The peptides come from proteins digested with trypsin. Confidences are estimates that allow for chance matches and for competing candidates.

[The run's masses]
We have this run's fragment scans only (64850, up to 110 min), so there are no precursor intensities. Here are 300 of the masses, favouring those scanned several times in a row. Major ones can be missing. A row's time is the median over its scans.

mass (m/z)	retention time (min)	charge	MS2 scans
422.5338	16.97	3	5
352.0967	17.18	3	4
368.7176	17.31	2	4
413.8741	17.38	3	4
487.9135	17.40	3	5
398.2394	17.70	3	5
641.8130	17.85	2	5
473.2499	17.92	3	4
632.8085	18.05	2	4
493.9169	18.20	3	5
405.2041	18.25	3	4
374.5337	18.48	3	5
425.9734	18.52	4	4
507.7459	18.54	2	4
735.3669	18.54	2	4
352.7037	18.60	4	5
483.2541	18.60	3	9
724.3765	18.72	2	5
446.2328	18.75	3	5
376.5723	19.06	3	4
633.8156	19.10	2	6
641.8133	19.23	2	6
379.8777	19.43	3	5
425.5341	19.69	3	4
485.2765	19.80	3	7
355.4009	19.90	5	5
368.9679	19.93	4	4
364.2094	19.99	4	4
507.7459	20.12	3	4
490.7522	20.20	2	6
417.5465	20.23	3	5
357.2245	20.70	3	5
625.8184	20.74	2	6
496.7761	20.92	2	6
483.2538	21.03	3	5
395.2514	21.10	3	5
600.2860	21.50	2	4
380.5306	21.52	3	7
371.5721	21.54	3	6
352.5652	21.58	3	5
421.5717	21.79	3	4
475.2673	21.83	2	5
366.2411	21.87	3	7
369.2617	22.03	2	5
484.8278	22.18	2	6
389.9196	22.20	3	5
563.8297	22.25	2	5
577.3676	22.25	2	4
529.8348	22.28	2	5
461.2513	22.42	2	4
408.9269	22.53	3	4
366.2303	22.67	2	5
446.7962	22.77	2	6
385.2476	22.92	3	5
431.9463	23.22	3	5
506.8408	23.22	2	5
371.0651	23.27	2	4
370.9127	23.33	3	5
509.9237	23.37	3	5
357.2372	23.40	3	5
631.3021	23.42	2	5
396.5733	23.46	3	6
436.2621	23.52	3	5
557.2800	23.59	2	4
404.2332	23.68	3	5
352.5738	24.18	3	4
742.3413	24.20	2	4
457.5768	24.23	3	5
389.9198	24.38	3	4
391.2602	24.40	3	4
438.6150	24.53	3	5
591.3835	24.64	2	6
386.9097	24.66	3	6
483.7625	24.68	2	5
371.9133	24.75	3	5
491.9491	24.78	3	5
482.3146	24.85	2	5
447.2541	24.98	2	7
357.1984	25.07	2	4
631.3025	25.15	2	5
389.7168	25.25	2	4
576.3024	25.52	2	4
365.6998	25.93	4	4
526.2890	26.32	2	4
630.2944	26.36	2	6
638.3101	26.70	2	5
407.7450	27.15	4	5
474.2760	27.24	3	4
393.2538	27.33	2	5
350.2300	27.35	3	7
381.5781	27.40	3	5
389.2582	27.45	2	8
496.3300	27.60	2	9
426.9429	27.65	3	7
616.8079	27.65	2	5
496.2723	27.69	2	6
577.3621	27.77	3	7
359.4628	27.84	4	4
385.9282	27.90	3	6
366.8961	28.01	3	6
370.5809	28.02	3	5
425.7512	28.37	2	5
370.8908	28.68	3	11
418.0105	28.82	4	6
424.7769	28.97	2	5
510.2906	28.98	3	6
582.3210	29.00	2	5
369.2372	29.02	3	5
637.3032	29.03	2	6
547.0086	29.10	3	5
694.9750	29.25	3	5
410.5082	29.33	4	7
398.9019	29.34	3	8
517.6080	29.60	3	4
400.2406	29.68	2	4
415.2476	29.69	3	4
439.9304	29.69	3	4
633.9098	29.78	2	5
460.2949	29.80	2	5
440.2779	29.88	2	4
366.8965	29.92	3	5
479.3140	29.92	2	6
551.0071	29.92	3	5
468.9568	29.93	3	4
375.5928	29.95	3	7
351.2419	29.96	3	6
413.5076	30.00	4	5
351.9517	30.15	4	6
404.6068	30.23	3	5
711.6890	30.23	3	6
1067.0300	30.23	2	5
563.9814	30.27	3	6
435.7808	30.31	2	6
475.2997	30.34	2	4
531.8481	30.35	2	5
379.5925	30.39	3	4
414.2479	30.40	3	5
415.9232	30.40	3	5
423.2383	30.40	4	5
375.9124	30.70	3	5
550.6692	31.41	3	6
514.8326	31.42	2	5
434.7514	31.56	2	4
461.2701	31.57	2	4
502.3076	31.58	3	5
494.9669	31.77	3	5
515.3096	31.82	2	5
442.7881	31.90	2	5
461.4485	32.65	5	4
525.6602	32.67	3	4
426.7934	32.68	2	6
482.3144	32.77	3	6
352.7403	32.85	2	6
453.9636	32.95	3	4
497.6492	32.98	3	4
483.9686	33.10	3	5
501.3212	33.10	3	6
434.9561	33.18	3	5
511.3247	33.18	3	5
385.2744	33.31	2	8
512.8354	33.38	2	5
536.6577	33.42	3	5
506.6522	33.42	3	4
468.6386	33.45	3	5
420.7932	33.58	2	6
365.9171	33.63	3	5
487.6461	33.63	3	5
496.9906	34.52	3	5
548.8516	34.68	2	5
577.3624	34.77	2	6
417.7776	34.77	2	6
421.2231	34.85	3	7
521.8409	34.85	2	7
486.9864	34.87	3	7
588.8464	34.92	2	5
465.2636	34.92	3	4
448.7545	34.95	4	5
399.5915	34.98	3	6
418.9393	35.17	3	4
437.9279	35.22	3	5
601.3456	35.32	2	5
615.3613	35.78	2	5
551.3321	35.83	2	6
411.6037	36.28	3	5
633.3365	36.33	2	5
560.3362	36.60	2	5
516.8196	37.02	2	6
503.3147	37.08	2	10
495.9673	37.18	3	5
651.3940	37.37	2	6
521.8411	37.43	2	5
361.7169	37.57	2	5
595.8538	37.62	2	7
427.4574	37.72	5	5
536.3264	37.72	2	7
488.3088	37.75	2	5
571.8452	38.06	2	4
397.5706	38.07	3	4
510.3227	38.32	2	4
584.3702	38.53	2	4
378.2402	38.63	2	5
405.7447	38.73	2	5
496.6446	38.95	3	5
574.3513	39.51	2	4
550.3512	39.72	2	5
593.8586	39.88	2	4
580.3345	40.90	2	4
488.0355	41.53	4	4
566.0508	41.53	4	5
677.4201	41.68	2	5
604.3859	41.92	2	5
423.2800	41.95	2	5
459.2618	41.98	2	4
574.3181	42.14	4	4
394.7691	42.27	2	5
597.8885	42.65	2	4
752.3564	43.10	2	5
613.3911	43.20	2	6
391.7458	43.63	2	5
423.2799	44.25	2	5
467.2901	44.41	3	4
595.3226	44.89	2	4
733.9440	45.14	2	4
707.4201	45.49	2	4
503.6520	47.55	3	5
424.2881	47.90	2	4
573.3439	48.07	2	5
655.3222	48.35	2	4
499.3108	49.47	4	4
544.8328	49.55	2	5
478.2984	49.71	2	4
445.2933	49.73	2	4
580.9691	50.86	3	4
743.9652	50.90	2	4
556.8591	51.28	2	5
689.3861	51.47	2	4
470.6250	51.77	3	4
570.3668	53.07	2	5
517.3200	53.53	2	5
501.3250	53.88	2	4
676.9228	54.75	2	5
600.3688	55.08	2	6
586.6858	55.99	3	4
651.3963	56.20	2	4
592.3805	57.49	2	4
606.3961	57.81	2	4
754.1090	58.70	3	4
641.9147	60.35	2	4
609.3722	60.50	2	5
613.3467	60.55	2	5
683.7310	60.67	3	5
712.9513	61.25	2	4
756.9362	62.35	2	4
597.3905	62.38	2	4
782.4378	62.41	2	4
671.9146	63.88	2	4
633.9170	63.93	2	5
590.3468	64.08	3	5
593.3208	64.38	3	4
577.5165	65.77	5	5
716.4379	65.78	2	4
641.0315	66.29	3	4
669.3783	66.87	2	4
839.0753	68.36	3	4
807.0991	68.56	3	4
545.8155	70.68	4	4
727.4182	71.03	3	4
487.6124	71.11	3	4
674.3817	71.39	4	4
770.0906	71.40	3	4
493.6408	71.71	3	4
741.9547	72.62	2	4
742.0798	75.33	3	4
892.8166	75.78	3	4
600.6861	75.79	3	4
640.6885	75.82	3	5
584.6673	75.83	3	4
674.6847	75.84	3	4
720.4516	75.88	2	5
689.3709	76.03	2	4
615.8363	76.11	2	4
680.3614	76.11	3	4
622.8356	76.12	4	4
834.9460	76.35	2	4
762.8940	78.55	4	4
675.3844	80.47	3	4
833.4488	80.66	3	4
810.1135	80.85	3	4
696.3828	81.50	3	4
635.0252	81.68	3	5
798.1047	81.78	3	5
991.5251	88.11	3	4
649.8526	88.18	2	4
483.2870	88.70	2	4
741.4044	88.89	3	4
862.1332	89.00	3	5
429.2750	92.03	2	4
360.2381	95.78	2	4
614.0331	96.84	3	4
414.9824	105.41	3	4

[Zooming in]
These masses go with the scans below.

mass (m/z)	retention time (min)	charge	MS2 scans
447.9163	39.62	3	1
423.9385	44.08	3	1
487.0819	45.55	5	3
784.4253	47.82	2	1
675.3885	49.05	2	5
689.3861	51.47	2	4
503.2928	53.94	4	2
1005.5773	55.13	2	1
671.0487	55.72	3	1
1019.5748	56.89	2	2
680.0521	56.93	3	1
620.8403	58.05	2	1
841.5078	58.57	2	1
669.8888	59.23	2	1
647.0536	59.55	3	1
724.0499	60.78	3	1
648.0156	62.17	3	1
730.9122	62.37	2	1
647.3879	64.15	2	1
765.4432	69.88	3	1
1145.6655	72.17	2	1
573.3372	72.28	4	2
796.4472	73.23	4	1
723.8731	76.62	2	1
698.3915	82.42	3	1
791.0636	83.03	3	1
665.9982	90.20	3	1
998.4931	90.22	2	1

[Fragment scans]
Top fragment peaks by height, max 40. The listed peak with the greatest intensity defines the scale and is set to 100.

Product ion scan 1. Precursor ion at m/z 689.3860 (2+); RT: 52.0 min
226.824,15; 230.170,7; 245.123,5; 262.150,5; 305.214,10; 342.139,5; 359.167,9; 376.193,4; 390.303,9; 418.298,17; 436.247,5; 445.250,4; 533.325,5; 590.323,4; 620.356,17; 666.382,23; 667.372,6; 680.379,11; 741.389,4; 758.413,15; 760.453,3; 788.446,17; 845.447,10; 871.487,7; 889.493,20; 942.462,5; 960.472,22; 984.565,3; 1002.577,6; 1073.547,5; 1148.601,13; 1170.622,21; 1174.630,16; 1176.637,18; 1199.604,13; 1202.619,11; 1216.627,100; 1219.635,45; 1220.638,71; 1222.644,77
Peak annotations:
ion	m/z
y2	262.15
y3	376.19
y5	590.32
y7	758.41
y8	845.45
y9	960.47
b1	418.30
b2	533.33
b3	620.36
b5	788.45
b6	889.49
b7	1002.58
y2-NH3	245.12
y3-NH3	359.17
y7-NH3	741.39
y9-H2O	942.46
b6-H2O	871.49
b7-H2O	984.57
a1	390.30
a5	760.45
parent-H2O++	680.38
intact tag	305.21
Sequences that fit: {"(+304.21)-LS(+27.99)SPATLNSR": "good, 90%"}

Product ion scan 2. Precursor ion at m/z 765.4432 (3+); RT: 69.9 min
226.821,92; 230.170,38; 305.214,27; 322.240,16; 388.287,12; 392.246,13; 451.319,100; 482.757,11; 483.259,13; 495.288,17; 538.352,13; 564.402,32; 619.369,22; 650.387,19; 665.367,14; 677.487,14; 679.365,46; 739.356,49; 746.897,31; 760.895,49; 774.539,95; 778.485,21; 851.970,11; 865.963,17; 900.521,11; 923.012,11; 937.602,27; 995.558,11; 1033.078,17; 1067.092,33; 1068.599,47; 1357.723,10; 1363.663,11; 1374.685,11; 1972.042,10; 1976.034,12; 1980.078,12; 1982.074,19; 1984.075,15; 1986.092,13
Peak annotations:
ion	m/z
y1	451.32
y2	564.40
y3	677.49
y4	774.54
y5	937.60
y8++	778.49
y10++	900.52
b1	495.29
b3	739.36
b6	1357.72
b6++	679.37
b7++	760.90
b9++	865.96
internal-GK(+304.21)E	619.37
intact tag	305.21
Sequences that fit: {"(+304.21)-W(+3.99)EDGK(+304.21)EYPLIK(+304.21)": "good, 90%"}

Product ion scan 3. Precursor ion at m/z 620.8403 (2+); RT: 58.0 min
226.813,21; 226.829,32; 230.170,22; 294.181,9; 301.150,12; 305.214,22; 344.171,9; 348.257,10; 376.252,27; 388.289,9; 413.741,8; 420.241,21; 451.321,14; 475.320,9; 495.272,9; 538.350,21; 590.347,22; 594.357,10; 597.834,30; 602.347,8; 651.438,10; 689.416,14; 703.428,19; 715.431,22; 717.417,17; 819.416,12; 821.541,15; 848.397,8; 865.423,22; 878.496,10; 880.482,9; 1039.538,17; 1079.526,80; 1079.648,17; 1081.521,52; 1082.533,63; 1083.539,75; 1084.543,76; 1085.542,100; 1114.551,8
Peak annotations:
ion	m/z
b2	475.32
b4	717.42
b5	880.48
y2-NH3	344.17
intact tag	305.21
Sequences that fit: {"(+304.21)-GINQYWR": "good, 90%"}

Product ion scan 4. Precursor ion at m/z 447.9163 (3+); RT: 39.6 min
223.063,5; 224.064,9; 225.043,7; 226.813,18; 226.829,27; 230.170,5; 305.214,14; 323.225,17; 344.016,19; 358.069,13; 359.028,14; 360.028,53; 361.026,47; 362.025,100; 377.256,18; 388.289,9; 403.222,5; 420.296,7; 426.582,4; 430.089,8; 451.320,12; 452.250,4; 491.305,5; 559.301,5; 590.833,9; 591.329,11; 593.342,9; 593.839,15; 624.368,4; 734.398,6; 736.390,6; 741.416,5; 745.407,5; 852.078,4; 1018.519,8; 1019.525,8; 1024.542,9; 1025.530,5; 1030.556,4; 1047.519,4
Peak annotations: none
Sequences that fit: not identified

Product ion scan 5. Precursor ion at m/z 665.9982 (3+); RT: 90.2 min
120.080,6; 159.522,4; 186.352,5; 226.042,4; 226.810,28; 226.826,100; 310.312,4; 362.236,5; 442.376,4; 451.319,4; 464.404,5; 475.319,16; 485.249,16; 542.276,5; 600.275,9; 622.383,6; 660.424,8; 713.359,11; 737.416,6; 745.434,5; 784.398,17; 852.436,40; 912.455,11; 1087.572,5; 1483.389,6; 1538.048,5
Peak annotations:
ion	m/z
y3	485.25
y4	600.28
y5	713.36
y6	784.40
y7	912.46
b1	362.24
b2	475.32
b3	622.38
b4	737.42
b5	852.44
F immonium	120.08
Sequences that fit: {"(+304.21)-GIFDDMTQAIDFYR": "firm, 99%"}

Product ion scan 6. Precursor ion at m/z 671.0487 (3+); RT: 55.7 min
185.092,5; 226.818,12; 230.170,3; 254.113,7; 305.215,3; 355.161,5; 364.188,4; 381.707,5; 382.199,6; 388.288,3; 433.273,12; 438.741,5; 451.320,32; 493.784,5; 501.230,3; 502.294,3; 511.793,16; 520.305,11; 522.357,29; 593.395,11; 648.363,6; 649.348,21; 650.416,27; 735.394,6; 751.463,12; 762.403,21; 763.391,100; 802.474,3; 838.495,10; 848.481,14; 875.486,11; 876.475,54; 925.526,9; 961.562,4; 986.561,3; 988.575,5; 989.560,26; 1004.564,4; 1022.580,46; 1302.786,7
Peak annotations:
ion	m/z
y1	451.32
y2	522.36
y3	593.40
y4	650.42
y5	751.46
y6	838.50
y7	925.53
y8	1022.58
y8++	511.79
b2	433.27
b3	520.31
b4	648.36
b5	763.39
b6	876.48
b7	989.56
y8-H2O	1004.56
b3-H2O	502.29
a5	735.39
a6	848.48
a7	961.56
internal-PS	185.09
internal-PSSTGA	501.23
intact tag	305.22
Sequences that fit: {"(+304.21)-GASQN(+0.98)IIPSSTGAAK(+304.21)": "fair, 65%", "(+304.21)-GASQ(+0.98)NIIPSSTGAAK(+304.21)": "speculative, 35%"}
Localization is not certain.

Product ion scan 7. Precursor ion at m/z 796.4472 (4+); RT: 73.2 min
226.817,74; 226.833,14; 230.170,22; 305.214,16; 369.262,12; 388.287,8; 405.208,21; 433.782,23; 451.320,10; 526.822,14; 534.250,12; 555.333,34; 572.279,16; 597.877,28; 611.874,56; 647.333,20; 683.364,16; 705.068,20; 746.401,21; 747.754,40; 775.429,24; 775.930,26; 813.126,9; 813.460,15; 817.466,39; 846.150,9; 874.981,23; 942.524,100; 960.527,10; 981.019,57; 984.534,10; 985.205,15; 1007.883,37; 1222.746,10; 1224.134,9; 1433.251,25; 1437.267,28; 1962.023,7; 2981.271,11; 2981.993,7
Peak annotations:
ion	m/z
y3	405.21
y4	534.25
y5	647.33
y6	746.40
y8	942.52
y11++	817.47
y12++	874.98
y14++	981.02
b1++	369.26
b2++	433.78
b3++	526.82
b4++	555.33
b5	1222.75
b5++	611.87
b8++	775.43
b10+++	705.07
b11+++	747.75
b13+++	813.13
b14+++	846.15
intact tag	305.21
b8++ iso1	775.93
b13+++ iso1	813.46
Sequences that fit: {"(+304.21)-K(+304.21)EWGLPDDMK(+304.21)QPVVIETER": "firm, 99%"}

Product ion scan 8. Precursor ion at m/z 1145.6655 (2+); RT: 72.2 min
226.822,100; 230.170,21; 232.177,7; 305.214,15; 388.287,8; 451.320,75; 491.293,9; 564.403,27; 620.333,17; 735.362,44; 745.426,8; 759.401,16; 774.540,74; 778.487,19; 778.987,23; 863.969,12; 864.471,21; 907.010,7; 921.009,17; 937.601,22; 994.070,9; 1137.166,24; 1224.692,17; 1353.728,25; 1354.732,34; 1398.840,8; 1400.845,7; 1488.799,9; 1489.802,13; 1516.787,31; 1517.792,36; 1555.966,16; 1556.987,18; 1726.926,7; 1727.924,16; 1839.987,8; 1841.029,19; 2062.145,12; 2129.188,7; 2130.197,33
Relative to scan 2, this peptide measures about 3.99 Da lighter. Recurring here: scan 2's y1, y2, y4, y5 and y8++. Shifted by that mass, divided by the ion's charge: that scan's b1 to 491.29, b3 to 735.36, b6 to 1353.73, b9++ to 863.97.
Peak annotations:
ion	m/z
y1	451.32
y2	564.40
y4	774.54
y5	937.60
y8	1555.97
y8++	778.49
b1	491.29
b2	620.33
b3	735.36
b5	1224.69
b6	1353.73
b7	1516.79
b9	1726.93
b9++	863.97
a7	1488.80
intact tag	305.21
y8++ iso1	778.99
b9++ iso1	864.47
b6 iso1	1354.73
a7 iso1	1489.80
b7 iso1	1517.79
Sequences that fit: {"(+304.21)-WEDGK(+304.21)EYPLIK(+304.21)": "firm, 99%"}

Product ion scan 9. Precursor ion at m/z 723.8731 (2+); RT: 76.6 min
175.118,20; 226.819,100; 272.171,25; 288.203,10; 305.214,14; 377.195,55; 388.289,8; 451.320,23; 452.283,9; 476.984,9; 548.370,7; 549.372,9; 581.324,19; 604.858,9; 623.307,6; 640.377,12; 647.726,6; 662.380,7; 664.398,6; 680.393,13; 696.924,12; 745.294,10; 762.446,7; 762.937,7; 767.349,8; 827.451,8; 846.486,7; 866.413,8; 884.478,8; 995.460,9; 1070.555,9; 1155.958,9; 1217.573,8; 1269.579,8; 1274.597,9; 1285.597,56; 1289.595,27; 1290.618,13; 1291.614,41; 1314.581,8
Peak annotations:
ion	m/z
y1	175.12
y3	377.20
y7	767.35
y8	866.41
y9	995.46
b1	452.28
b2	581.32
b3	680.39
b4	827.45
b5	884.48
b7	1070.56
b3-H2O	662.38
intact tag	305.21
Sequences that fit: {"(+304.21)-FQ(+0.98)VFGADAMR": "firm, 99%"}

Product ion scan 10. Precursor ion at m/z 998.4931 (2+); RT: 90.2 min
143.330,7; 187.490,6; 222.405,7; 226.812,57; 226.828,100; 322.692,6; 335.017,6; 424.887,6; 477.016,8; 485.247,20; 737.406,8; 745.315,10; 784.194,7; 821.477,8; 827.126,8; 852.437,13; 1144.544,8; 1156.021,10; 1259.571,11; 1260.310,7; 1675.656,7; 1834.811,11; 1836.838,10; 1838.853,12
The same neutral mass as scan 5, at another charge and at about the same time. The peaks in common include scan 5's b4, b5 and y3.
Peak annotations:
ion	m/z
y3	485.25
y9	1144.54
y10	1259.57
b4	737.41
b5	852.44
Sequences that fit: {"(+304.21)-GIFDDMTQAIDFYR": "tentative, 60%", "something else": "tentative, 40%"}

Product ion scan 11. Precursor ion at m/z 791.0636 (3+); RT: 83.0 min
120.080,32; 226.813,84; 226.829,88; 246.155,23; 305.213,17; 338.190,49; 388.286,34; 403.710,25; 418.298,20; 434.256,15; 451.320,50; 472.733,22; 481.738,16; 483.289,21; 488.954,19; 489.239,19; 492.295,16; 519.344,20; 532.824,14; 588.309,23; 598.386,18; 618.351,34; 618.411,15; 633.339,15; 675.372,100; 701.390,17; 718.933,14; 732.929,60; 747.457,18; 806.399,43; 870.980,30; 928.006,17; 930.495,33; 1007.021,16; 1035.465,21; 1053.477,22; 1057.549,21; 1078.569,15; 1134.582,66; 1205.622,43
Peak annotations:
ion	m/z
y2	246.16
y4	489.24
y5	588.31
y6	701.39
y8	930.50
y10	1134.58
y11	1205.62
b3	618.35
b4	675.37
b7	1053.48
b7-H2O	1035.47
F immonium	120.08
intact tag	305.21
Sequences that fit: {"(+304.21)-NAQGMC(+57.02)SLAGFTQIVNEAR": "firm, 99%"}

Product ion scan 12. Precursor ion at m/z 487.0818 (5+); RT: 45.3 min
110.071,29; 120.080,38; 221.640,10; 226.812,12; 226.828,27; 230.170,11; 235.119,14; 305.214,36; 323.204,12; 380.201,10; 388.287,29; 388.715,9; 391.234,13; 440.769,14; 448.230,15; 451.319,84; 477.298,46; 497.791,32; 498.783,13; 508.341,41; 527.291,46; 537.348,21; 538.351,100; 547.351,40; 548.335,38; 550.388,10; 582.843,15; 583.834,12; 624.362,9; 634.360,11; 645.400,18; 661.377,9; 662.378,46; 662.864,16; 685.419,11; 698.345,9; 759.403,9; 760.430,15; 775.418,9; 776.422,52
Peak annotations:
ion	m/z
y1	451.32
y2	508.34
y3	645.40
y3++	323.20
y4	760.43
y6++	498.78
y7++	527.29
y8++	583.83
y9++	634.36
y10++	662.86
b2	547.35
b4++	391.23
b5++	440.77
b6++	497.79
b8++	582.84
b9-H2O++	624.36
internal-PH	235.12
internal-PHVN	448.23
H immonium	110.07
intact tag	305.21
Sequences that fit: {"NK(+304.21)PHVNIGTIGHVDHGK(+304.21)": "firm, 99%"}

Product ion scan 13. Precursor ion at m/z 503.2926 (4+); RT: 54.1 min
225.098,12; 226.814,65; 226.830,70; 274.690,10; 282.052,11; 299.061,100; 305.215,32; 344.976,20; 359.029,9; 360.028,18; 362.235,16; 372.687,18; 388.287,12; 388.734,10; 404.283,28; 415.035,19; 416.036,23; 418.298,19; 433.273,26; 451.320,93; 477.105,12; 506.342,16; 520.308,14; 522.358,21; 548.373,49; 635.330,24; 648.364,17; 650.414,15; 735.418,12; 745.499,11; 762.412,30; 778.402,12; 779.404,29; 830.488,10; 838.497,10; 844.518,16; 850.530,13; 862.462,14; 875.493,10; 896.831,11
Peak annotations:
ion	m/z
y1	451.32
y2	522.36
y4	650.41
y6	838.50
b1	362.24
b2	433.27
b3	520.31
b4	648.36
b5	762.41
b6	875.49
intact tag	305.22
Sequences that fit: {"(+304.21)-GASQNIIPSSTGAAK(+304.21)": "firm, 99%"}

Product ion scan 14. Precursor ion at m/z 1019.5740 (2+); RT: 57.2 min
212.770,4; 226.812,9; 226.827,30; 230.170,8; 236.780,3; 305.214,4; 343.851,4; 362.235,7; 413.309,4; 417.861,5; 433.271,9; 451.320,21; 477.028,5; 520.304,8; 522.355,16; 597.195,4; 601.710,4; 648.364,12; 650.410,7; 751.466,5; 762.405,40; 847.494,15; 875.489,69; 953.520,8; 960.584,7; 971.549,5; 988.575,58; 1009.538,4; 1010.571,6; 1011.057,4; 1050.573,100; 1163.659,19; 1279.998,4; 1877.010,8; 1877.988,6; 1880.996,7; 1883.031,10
Peak annotations:
ion	m/z
y1	451.32
y2	522.36
y4	650.41
y5	751.47
y7	953.52
y8	1050.57
y9	1163.66
b1	362.24
b2	433.27
b3	520.30
b4	648.36
b5	762.41
b6	875.49
b7	988.58
b7-NH3	971.55
a6	847.49
a7	960.58
parent-H2O++	1010.57
parent-NH3++	1011.06
intact tag	305.21
Sequences that fit: {"(+304.21)-GASQNIIPS(+27.99)STGAAK(+304.21)": "tentative, 45%", "(+304.21)-GASQNIIPSS(+27.99)TGAAK(+304.21)": "tentative, 45%"}
Localization is not certain.

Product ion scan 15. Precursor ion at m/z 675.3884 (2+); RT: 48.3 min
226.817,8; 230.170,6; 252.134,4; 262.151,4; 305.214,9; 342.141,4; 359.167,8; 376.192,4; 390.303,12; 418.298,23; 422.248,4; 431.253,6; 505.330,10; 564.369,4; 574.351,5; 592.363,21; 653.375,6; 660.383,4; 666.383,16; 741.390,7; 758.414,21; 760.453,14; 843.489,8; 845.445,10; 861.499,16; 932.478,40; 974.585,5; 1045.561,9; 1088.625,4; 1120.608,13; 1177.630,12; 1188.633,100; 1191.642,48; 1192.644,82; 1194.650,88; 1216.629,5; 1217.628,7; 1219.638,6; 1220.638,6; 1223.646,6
Relative to scan 1, this peptide measures about 28.00 Da lighter. Recurring here: scan 1's b1, y2, y3, y7 and y8. Moved by the same mass: scan 1's b2 to 505.33, b3 to 592.36, b5 to 760.45, b6 to 861.50, b7 to 974.59.
Peak annotations:
ion	m/z
y2	262.15
y3	376.19
y7	758.41
y8	845.45
y9	932.48
b1	418.30
b2	505.33
b3	592.36
b5	760.45
b6	861.50
b7	974.59
b8	1088.63
y3-NH3	359.17
y7-NH3	741.39
b3-H2O	574.35
b6-H2O	843.49
a1	390.30
a3	564.37
parent-H2O++	666.38
intact tag	305.21
Sequences that fit: {"(+304.21)-LSSPATLNSR": "firm, 99%"}

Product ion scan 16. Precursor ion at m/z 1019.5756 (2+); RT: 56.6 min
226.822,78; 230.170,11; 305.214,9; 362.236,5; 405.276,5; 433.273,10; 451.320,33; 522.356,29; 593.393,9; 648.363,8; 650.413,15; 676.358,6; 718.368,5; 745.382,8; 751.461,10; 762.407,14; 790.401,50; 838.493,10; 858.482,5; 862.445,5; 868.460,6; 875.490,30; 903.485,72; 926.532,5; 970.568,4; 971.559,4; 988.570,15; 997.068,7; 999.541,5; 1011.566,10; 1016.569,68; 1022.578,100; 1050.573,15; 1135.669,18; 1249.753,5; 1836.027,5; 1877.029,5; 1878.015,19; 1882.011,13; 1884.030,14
Relative to scan 13, this peptide measures about 28.00 Da heavier. Shared peaks include that scan's b1, b2, y1, y2, y4 and y6. Shifted by that mass: scan 13's b4 to 676.36, b5 to 790.40, b6 to 903.49.
Peak annotations:
ion	m/z
y1	451.32
y2	522.36
y3	593.39
y4	650.41
y5	751.46
y6	838.49
y8	1022.58
y9	1135.67
b1	362.24
b2	433.27
b4	676.36
b5	790.40
b6	903.49
b7	1016.57
b7-NH3	999.54
a2	405.28
a4	648.36
a5	762.41
a6	875.49
a7	988.57
intact tag	305.21
Sequences that fit: {"(+304.21)-GAS(+27.99)QNIIPSSTGAAK(+304.21)": "fair, 80%", "something else": "speculative, 20%"}

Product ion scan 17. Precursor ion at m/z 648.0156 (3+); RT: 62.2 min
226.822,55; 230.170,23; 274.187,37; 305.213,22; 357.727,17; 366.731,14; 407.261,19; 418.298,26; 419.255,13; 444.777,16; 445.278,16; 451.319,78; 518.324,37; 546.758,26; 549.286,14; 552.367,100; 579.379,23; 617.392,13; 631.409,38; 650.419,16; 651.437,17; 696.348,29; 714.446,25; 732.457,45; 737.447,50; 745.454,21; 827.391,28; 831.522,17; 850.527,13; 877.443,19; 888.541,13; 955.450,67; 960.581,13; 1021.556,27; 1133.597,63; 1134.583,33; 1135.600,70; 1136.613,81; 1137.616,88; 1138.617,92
Peak annotations:
ion	m/z
y1	451.32
y3	579.38
y4	650.42
y5	737.45
y6	850.53
b2	549.29
b3	696.35
b4	827.39
b5	955.45
b6++	546.76
intact tag	305.21
Sequences that fit: {"(+304.21)-EDFMQHISAGAK(+304.21)": "firm, 99%"}
Probably co-isolated: (+304.21)-NVLTVGASENVTK(+304.21) [z=3] - b2 518.32, y2 552.37, b3 631.41, y3 651.44, b4 732.46, b5 831.52, b6 888.54

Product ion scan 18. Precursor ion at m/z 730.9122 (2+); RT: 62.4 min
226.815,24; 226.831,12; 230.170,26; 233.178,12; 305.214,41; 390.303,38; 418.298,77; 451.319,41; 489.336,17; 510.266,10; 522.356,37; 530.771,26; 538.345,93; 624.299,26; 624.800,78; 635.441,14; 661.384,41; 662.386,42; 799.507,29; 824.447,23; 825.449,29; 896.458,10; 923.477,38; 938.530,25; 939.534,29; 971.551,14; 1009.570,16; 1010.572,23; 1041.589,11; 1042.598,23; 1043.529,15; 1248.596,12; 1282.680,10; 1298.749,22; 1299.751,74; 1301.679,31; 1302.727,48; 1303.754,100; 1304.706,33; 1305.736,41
Peak annotations:
ion	m/z
y4	538.35
y8	896.46
y9	1043.53
b1	418.30
b6	923.48
b7++	530.77
a1	390.30
intact tag	305.21
Sequences that fit: {"(+304.21)-IFGGEDHIIR": "good, 90%"}
Probably co-isolated: (+304.21)-IAGDYIAK(+304.21) [z=2] - y1 451.32, b2 489.34, y2 522.36, y3 635.44, b4 661.38, b5 824.45, y7 1041.59

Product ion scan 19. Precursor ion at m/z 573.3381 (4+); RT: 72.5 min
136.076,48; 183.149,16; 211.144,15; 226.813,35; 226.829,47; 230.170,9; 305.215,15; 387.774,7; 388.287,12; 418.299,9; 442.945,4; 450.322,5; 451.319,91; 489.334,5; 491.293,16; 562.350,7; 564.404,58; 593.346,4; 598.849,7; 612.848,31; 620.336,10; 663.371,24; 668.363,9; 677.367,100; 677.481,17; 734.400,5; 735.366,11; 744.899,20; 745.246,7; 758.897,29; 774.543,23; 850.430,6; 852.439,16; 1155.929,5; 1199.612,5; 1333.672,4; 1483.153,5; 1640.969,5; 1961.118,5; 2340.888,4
The same neutral mass as scan 8, in a different charge state and at about the same time. Shared peaks include scan 8's b1, b2, b3, y1, y2 and y4.
Peak annotations:
ion	m/z
y1	451.32
y2	564.40
y3	677.48
y4	774.54
y4++	387.77
b1	491.29
b2	620.34
b3	735.37
b5++	612.85
b6++	677.37
b7++	758.90
b6-H2O++	668.36
internal-PL-CO	183.15
internal-PL	211.14
internal-K(+304.21)E	562.35
internal-EDGK(+304.21)	734.40
Y immonium	136.08
intact tag	305.22
Sequences that fit: {"(+304.21)-WEDGK(+304.21)EYPLIK(+304.21)": "firm, 99%"}

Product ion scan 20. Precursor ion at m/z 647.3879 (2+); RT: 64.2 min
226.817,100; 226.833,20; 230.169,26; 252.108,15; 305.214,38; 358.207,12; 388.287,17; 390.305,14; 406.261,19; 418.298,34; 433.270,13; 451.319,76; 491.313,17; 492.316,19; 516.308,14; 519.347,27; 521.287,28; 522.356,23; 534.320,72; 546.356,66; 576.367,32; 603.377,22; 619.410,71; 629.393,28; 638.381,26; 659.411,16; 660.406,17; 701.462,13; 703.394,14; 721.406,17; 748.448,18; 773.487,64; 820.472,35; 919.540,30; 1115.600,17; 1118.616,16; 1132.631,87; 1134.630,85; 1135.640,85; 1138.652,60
Peak annotations:
ion	m/z
y6	660.41
y7	773.49
b1	406.26
b2	521.29
b4	721.41
b5	820.47
b6	919.54
y3-NH3	358.21
b4-H2O	703.39
parent-H2O++	638.38
intact tag	305.21
Sequences that fit: {"(+304.21)-TDISVVLSR": "firm, 99%"}

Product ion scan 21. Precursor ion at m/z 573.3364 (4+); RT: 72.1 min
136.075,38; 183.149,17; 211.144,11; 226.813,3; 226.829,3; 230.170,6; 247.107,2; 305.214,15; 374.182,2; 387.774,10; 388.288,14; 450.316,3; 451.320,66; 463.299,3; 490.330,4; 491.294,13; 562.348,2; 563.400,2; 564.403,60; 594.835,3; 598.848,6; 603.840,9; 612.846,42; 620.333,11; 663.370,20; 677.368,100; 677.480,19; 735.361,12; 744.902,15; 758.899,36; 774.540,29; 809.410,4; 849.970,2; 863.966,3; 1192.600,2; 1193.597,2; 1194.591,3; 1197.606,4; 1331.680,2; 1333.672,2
The same neutral mass as scan 8, in a different charge state and at about the same time. The peaks in common include scan 8's b1, b2, b3, b9++, y1, y2 and y4.
Peak annotations:
ion	m/z
y1	451.32
y2	564.40
y4	774.54
y4++	387.77
b1	491.29
b2	620.33
b3	735.36
b5++	612.85
b6++	677.37
b7++	758.90
b9++	863.97
b5-H2O++	603.84
a1	463.30
internal-PL-CO	183.15
internal-PL	211.14
internal-GK(+304.21)	490.33
internal-K(+304.21)E	562.35
Y immonium	136.08
intact tag	305.21
Sequences that fit: {"(+304.21)-WEDGK(+304.21)EYPLIK(+304.21)": "firm, 99%"}

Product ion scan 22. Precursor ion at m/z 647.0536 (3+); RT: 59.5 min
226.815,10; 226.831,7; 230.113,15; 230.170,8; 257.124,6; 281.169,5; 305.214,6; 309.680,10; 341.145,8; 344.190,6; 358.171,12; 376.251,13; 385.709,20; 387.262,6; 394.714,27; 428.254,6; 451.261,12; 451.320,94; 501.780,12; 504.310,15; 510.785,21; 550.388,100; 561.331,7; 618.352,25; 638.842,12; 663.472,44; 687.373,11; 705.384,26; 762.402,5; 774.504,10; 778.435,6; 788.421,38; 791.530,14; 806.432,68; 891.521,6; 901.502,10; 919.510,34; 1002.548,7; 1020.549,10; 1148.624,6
Peak annotations:
ion	m/z
y1	451.32
y2	550.39
y3	663.47
y4	791.53
b1	376.25
b2	504.31
b3	561.33
b4	618.35
b5	705.38
b6	806.43
b7	919.51
b9	1148.62
y4-NH3	774.50
b5-H2O	687.37
b6-H2O	788.42
b7-H2O	901.50
b8-H2O	1002.55
a6	778.44
a7	891.52
internal-TQ	230.11
internal-QQ	257.12
internal-TQQ	358.17
intact tag	305.21
Sequences that fit: {"(+304.21)-AQGGSTITQQLVK(+304.21)": "firm, 99%"}

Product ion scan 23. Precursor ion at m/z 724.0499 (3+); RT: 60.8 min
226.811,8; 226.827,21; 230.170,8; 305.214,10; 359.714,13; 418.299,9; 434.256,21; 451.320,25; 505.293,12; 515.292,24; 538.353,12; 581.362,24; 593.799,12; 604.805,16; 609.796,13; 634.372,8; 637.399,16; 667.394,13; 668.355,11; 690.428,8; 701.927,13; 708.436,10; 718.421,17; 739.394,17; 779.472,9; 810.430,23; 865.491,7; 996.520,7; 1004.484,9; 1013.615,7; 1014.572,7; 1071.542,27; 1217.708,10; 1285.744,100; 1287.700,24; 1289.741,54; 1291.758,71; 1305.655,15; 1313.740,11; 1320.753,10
Peak annotations:
ion	m/z
y5	515.29
y11	1071.54
y12++	604.81
y13	1305.66
b1	418.30
b2	581.36
b3	718.42
b3++	359.71
b4	865.49
y10-H2O	996.52
a3	690.43
intact tag	305.21
Sequences that fit: {"(+304.21)-LYHFPHGGDVIDSPGVR": "good, 90%"}

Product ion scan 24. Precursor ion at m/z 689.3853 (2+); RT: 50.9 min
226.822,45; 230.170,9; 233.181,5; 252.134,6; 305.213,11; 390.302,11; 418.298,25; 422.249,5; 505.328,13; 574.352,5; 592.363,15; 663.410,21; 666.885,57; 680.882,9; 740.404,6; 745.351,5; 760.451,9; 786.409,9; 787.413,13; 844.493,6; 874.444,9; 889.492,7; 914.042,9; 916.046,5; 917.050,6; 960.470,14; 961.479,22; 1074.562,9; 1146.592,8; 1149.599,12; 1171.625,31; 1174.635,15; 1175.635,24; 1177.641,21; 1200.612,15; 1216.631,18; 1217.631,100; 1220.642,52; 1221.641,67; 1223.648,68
Peak annotations:
ion	m/z
y7	786.41
y9	960.47
b1	418.30
b2	505.33
b3	592.36
b5	760.45
b6	889.49
b3-H2O	574.35
a1	390.30
parent-NH3++	680.88
intact tag	305.21
Sequences that fit: {"(+304.21)-LSSPAT(+27.99)LNSR": "speculative, 35%", "something else": "fair, 65%"}

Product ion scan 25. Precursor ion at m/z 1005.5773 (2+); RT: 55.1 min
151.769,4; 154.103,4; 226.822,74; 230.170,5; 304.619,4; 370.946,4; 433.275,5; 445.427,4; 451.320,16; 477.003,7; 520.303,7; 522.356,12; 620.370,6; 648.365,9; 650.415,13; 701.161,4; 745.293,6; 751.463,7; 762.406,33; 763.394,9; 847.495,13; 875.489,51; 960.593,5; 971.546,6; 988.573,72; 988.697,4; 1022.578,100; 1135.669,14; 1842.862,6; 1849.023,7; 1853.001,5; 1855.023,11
Same neutral mass as scan 13, in a different charge state. Recurring here: that scan's b2, b3, b4, b5, b6, y1, y2 and y4.
Peak annotations:
ion	m/z
y1	451.32
y2	522.36
y4	650.42
y5	751.46
y8	1022.58
y9	1135.67
b2	433.28
b3	520.30
b4	648.37
b5	762.41
b6	875.49
b7	988.57
b7-NH3	971.55
a4	620.37
a6	847.50
Sequences that fit: {"(+304.21)-GASQNIIPSSTGAAK(+304.21)": "firm, 99%"}

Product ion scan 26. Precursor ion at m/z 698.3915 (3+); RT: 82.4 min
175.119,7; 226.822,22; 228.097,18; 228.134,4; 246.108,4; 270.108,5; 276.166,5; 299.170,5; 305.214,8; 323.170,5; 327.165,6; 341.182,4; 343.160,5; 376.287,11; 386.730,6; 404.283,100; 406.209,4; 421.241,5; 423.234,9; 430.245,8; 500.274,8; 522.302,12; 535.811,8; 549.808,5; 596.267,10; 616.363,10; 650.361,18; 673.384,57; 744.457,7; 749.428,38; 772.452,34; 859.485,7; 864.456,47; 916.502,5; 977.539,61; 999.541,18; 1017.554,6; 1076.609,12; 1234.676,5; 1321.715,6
Peak annotations:
ion	m/z
y1	175.12
y2	276.17
y3	423.23
y4	522.30
y5	650.36
y6	749.43
y7	864.46
y8	977.54
y9	1076.61
y11	1234.68
y12	1321.72
b1	404.28
b3	616.36
b4	673.38
b5	772.45
b6	859.49
b7	916.50
b8	1017.55
y3-NH3	406.21
b8-H2O	999.54
a1	376.29
a5	744.46
internal-SGT-H2O	228.10
internal-VQ	228.13
internal-SGT	246.11
internal-PN(+0.98)G	270.11
internal-DVQ	343.16
intact tag	305.21
Sequences that fit: {"(+304.21)-VPN(+0.98)GVSGTVIDVQVFTR": "good, 95%"}

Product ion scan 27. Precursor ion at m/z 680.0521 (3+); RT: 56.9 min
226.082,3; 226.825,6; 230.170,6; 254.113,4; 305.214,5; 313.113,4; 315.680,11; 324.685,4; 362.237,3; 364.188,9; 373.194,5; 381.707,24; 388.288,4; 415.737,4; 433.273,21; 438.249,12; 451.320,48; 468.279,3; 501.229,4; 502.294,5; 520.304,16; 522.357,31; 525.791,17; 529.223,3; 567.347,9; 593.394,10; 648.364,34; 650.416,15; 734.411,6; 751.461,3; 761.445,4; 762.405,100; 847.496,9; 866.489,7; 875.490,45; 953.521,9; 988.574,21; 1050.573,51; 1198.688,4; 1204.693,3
Relative to scan 13, this peptide measures about 27.99 Da heavier. Recurring here: that scan's b2, b3, b4, b5, b6, y1, y2 and y4. Moved by the same mass: that scan's y6 to 866.49.
Peak annotations:
ion	m/z
y1	451.32
y2	522.36
y3	593.39
y4	650.42
y5	751.46
y6	866.49
y7	953.52
y8	1050.57
y8++	525.79
b1	362.24
b2	433.27
b3	520.30
b4	648.36
b5	762.41
b6	875.49
b7	988.57
b3-H2O	502.29
a5	734.41
a6	847.50
internal-PSS(+27.99)TGA	529.22
intact tag	305.21
Sequences that fit: {"(+304.21)-GASQNIIPSS(+27.99)TGAAK(+304.21)": "fair, 65%", "(+304.21)-GASQNIIPSST(+27.99)GAAK(+304.21)": "speculative, 20%", "something else": "speculative, 15%"}
Localization is not certain.

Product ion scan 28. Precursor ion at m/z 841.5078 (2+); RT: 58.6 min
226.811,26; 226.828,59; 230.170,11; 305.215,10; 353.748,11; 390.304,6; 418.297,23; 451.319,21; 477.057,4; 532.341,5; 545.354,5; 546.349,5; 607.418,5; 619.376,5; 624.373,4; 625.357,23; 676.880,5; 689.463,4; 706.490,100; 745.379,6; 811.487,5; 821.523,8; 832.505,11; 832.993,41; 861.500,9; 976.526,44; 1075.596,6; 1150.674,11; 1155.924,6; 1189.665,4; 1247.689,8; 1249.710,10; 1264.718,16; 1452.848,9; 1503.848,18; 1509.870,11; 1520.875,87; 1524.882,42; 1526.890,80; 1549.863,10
Peak annotations:
ion	m/z
y1	451.32
y2	607.42
y3	706.49
y4	821.52
y7	1150.67
y8	1264.72
b1	418.30
b2	532.34
b3	619.38
b5	861.50
b6	976.53
b7	1075.60
y3-NH3	689.46
y8-NH3	1247.69
a1	390.30
parent-H2O++	832.51
parent-NH3++	832.99
intact tag	305.22
Sequences that fit: {"(+304.21)-LNSLEDVRK(+304.21)": "firm, 99%"}

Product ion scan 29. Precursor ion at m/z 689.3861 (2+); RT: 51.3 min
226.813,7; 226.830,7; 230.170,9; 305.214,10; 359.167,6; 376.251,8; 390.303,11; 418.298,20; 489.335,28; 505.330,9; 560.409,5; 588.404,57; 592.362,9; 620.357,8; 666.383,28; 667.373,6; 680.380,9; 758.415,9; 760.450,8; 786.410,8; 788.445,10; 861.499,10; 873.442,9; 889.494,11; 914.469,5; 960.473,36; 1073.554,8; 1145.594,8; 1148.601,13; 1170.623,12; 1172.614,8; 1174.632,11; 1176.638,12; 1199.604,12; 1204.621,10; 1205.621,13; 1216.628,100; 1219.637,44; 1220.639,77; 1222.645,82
The same precursor as scan 1. A modification may sit on another residue here, which would move the fragments between the two sites. Recurring here: scan 1's b1, b3, b5, b6, y7 and y9.
Peak annotations:
ion	m/z
y7	758.42
y8	873.44
y9	960.47
b1	418.30
b2	505.33
b3	620.36
b5	788.45
b6	889.49
y3-NH3	359.17
a1	390.30
a3	592.36
a5	760.45
a6	861.50
parent-H2O++	680.38
intact tag	305.21
Sequences that fit: {"(+304.21)-LSS(+27.99)PATLNSR": "tentative, 50%", "(+304.21)-LSSPAT(+27.99)LNSR": "speculative, 30%", "something else": "speculative, 20%"}
Localization is not certain.

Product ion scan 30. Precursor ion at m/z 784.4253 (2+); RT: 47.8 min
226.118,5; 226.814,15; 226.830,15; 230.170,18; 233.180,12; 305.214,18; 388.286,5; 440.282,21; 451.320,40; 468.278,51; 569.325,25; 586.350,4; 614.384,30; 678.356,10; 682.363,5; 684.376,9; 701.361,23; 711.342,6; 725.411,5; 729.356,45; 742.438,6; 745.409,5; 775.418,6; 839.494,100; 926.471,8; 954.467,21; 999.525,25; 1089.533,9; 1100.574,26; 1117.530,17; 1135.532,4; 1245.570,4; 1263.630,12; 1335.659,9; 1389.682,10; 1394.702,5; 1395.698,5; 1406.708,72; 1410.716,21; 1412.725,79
Peak annotations:
ion	m/z
y1	451.32
y2	614.38
y3	742.44
y4	839.49
y5	999.53
y6	1100.57
b1	468.28
b2	569.33
b3	729.36
b5	954.47
b6	1117.53
y3-NH3	725.41
b3-H2O	711.34
a1	440.28
a3	701.36
a5	926.47
a6	1089.53
parent-H2O++	775.42
internal-PQ	226.12
intact tag	305.21
Sequences that fit: {"(+304.21)-YTC(+57.02)PQYK(+304.21)": "firm, 99%"}

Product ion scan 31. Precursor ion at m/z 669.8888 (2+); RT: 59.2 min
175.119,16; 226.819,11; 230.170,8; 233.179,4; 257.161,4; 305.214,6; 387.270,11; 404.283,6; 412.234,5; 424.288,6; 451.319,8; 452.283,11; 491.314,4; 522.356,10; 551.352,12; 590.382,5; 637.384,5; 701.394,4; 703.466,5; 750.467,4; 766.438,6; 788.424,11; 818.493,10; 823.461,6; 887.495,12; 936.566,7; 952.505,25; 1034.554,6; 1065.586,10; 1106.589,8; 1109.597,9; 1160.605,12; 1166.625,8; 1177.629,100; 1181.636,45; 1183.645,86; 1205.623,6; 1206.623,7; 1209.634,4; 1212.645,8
Peak annotations:
ion	m/z
y1	175.12
y3	387.27
y6	701.39
y7	788.42
y8	887.50
b1	452.28
b2	551.35
b4	766.44
b5	823.46
b6	952.51
b7	1065.59
y2-NH3	257.16
a1	424.29
intact tag	305.21
Sequences that fit: {"(+304.21)-FVSQGELVR": "firm, 99%"}
Probably co-isolated: (+304.21)-VSVIDAK(+304.21) [z=2] - y1 451.32, b2 491.31, y2 522.36, b3 590.38, y3 637.38, b4 703.47, y4 750.47, b5 818.49, y6 936.57

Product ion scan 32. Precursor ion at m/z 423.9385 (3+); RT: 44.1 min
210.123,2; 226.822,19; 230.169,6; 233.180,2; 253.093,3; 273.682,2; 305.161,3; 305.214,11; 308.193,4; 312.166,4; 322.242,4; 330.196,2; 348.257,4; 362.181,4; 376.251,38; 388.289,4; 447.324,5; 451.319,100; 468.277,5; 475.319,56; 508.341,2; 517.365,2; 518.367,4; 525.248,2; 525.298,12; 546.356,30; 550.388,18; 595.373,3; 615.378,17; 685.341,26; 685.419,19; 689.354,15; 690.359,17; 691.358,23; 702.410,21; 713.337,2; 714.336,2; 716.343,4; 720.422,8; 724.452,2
Peak annotations:
ion	m/z
y1	451.32
y2	550.39
y4	724.45
b1	376.25
b2	475.32
b3	546.36
b5	720.42
b4-H2O	615.38
b5-H2O	702.41
a1	348.26
a2	447.32
a3	518.37
intact tag	305.21
Sequences that fit: {"(+304.21)-AVASSVK(+304.21)": "firm, 99%"}

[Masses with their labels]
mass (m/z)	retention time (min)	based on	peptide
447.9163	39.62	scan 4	no label
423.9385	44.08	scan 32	(+304.21)-AVASSVK(+304.21)
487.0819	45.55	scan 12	NK(+304.21)PHVNIGTIGHVDHGK(+304.21)
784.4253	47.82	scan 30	(+304.21)-YTC(+57.02)PQYK(+304.21)
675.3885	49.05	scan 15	(+304.21)-LSSPATLNSR
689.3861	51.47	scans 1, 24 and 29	(+304.21)-LS(+27.99)SPATLNSR
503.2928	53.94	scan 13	(+304.21)-GASQNIIPSSTGAAK(+304.21)
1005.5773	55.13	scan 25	(+304.21)-GASQNIIPSSTGAAK(+304.21)
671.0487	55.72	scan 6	(+304.21)-GASQN(+0.98)IIPSSTGAAK(+304.21) (site uncertain)
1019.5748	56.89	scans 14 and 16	(+304.21)-GAS(+27.99)QNIIPSSTGAAK(+304.21) (uncertain)
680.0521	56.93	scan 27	(+304.21)-GASQNIIPSS(+27.99)TGAAK(+304.21) (site uncertain)
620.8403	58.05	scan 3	(+304.21)-GINQYWR
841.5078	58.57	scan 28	(+304.21)-LNSLEDVRK(+304.21)
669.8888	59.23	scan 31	(+304.21)-FVSQGELVR
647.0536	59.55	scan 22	(+304.21)-AQGGSTITQQLVK(+304.21)
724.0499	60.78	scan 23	(+304.21)-LYHFPHGGDVIDSPGVR
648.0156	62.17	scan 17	(+304.21)-EDFMQHISAGAK(+304.21)
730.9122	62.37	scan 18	(+304.21)-IFGGEDHIIR
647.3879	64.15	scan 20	(+304.21)-TDISVVLSR
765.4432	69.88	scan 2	(+304.21)-W(+3.99)EDGK(+304.21)EYPLIK(+304.21)
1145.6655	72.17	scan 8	(+304.21)-WEDGK(+304.21)EYPLIK(+304.21)
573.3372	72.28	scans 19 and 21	(+304.21)-WEDGK(+304.21)EYPLIK(+304.21)
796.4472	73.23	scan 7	(+304.21)-K(+304.21)EWGLPDDMK(+304.21)QPVVIETER
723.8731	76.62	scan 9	(+304.21)-FQ(+0.98)VFGADAMR
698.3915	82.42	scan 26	(+304.21)-VPN(+0.98)GVSGTVIDVQVFTR
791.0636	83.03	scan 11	(+304.21)-NAQGMC(+57.02)SLAGFTQIVNEAR
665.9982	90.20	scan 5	(+304.21)-GIFDDMTQAIDFYR
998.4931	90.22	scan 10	(+304.21)-GIFDDMTQAIDFYR (uncertain)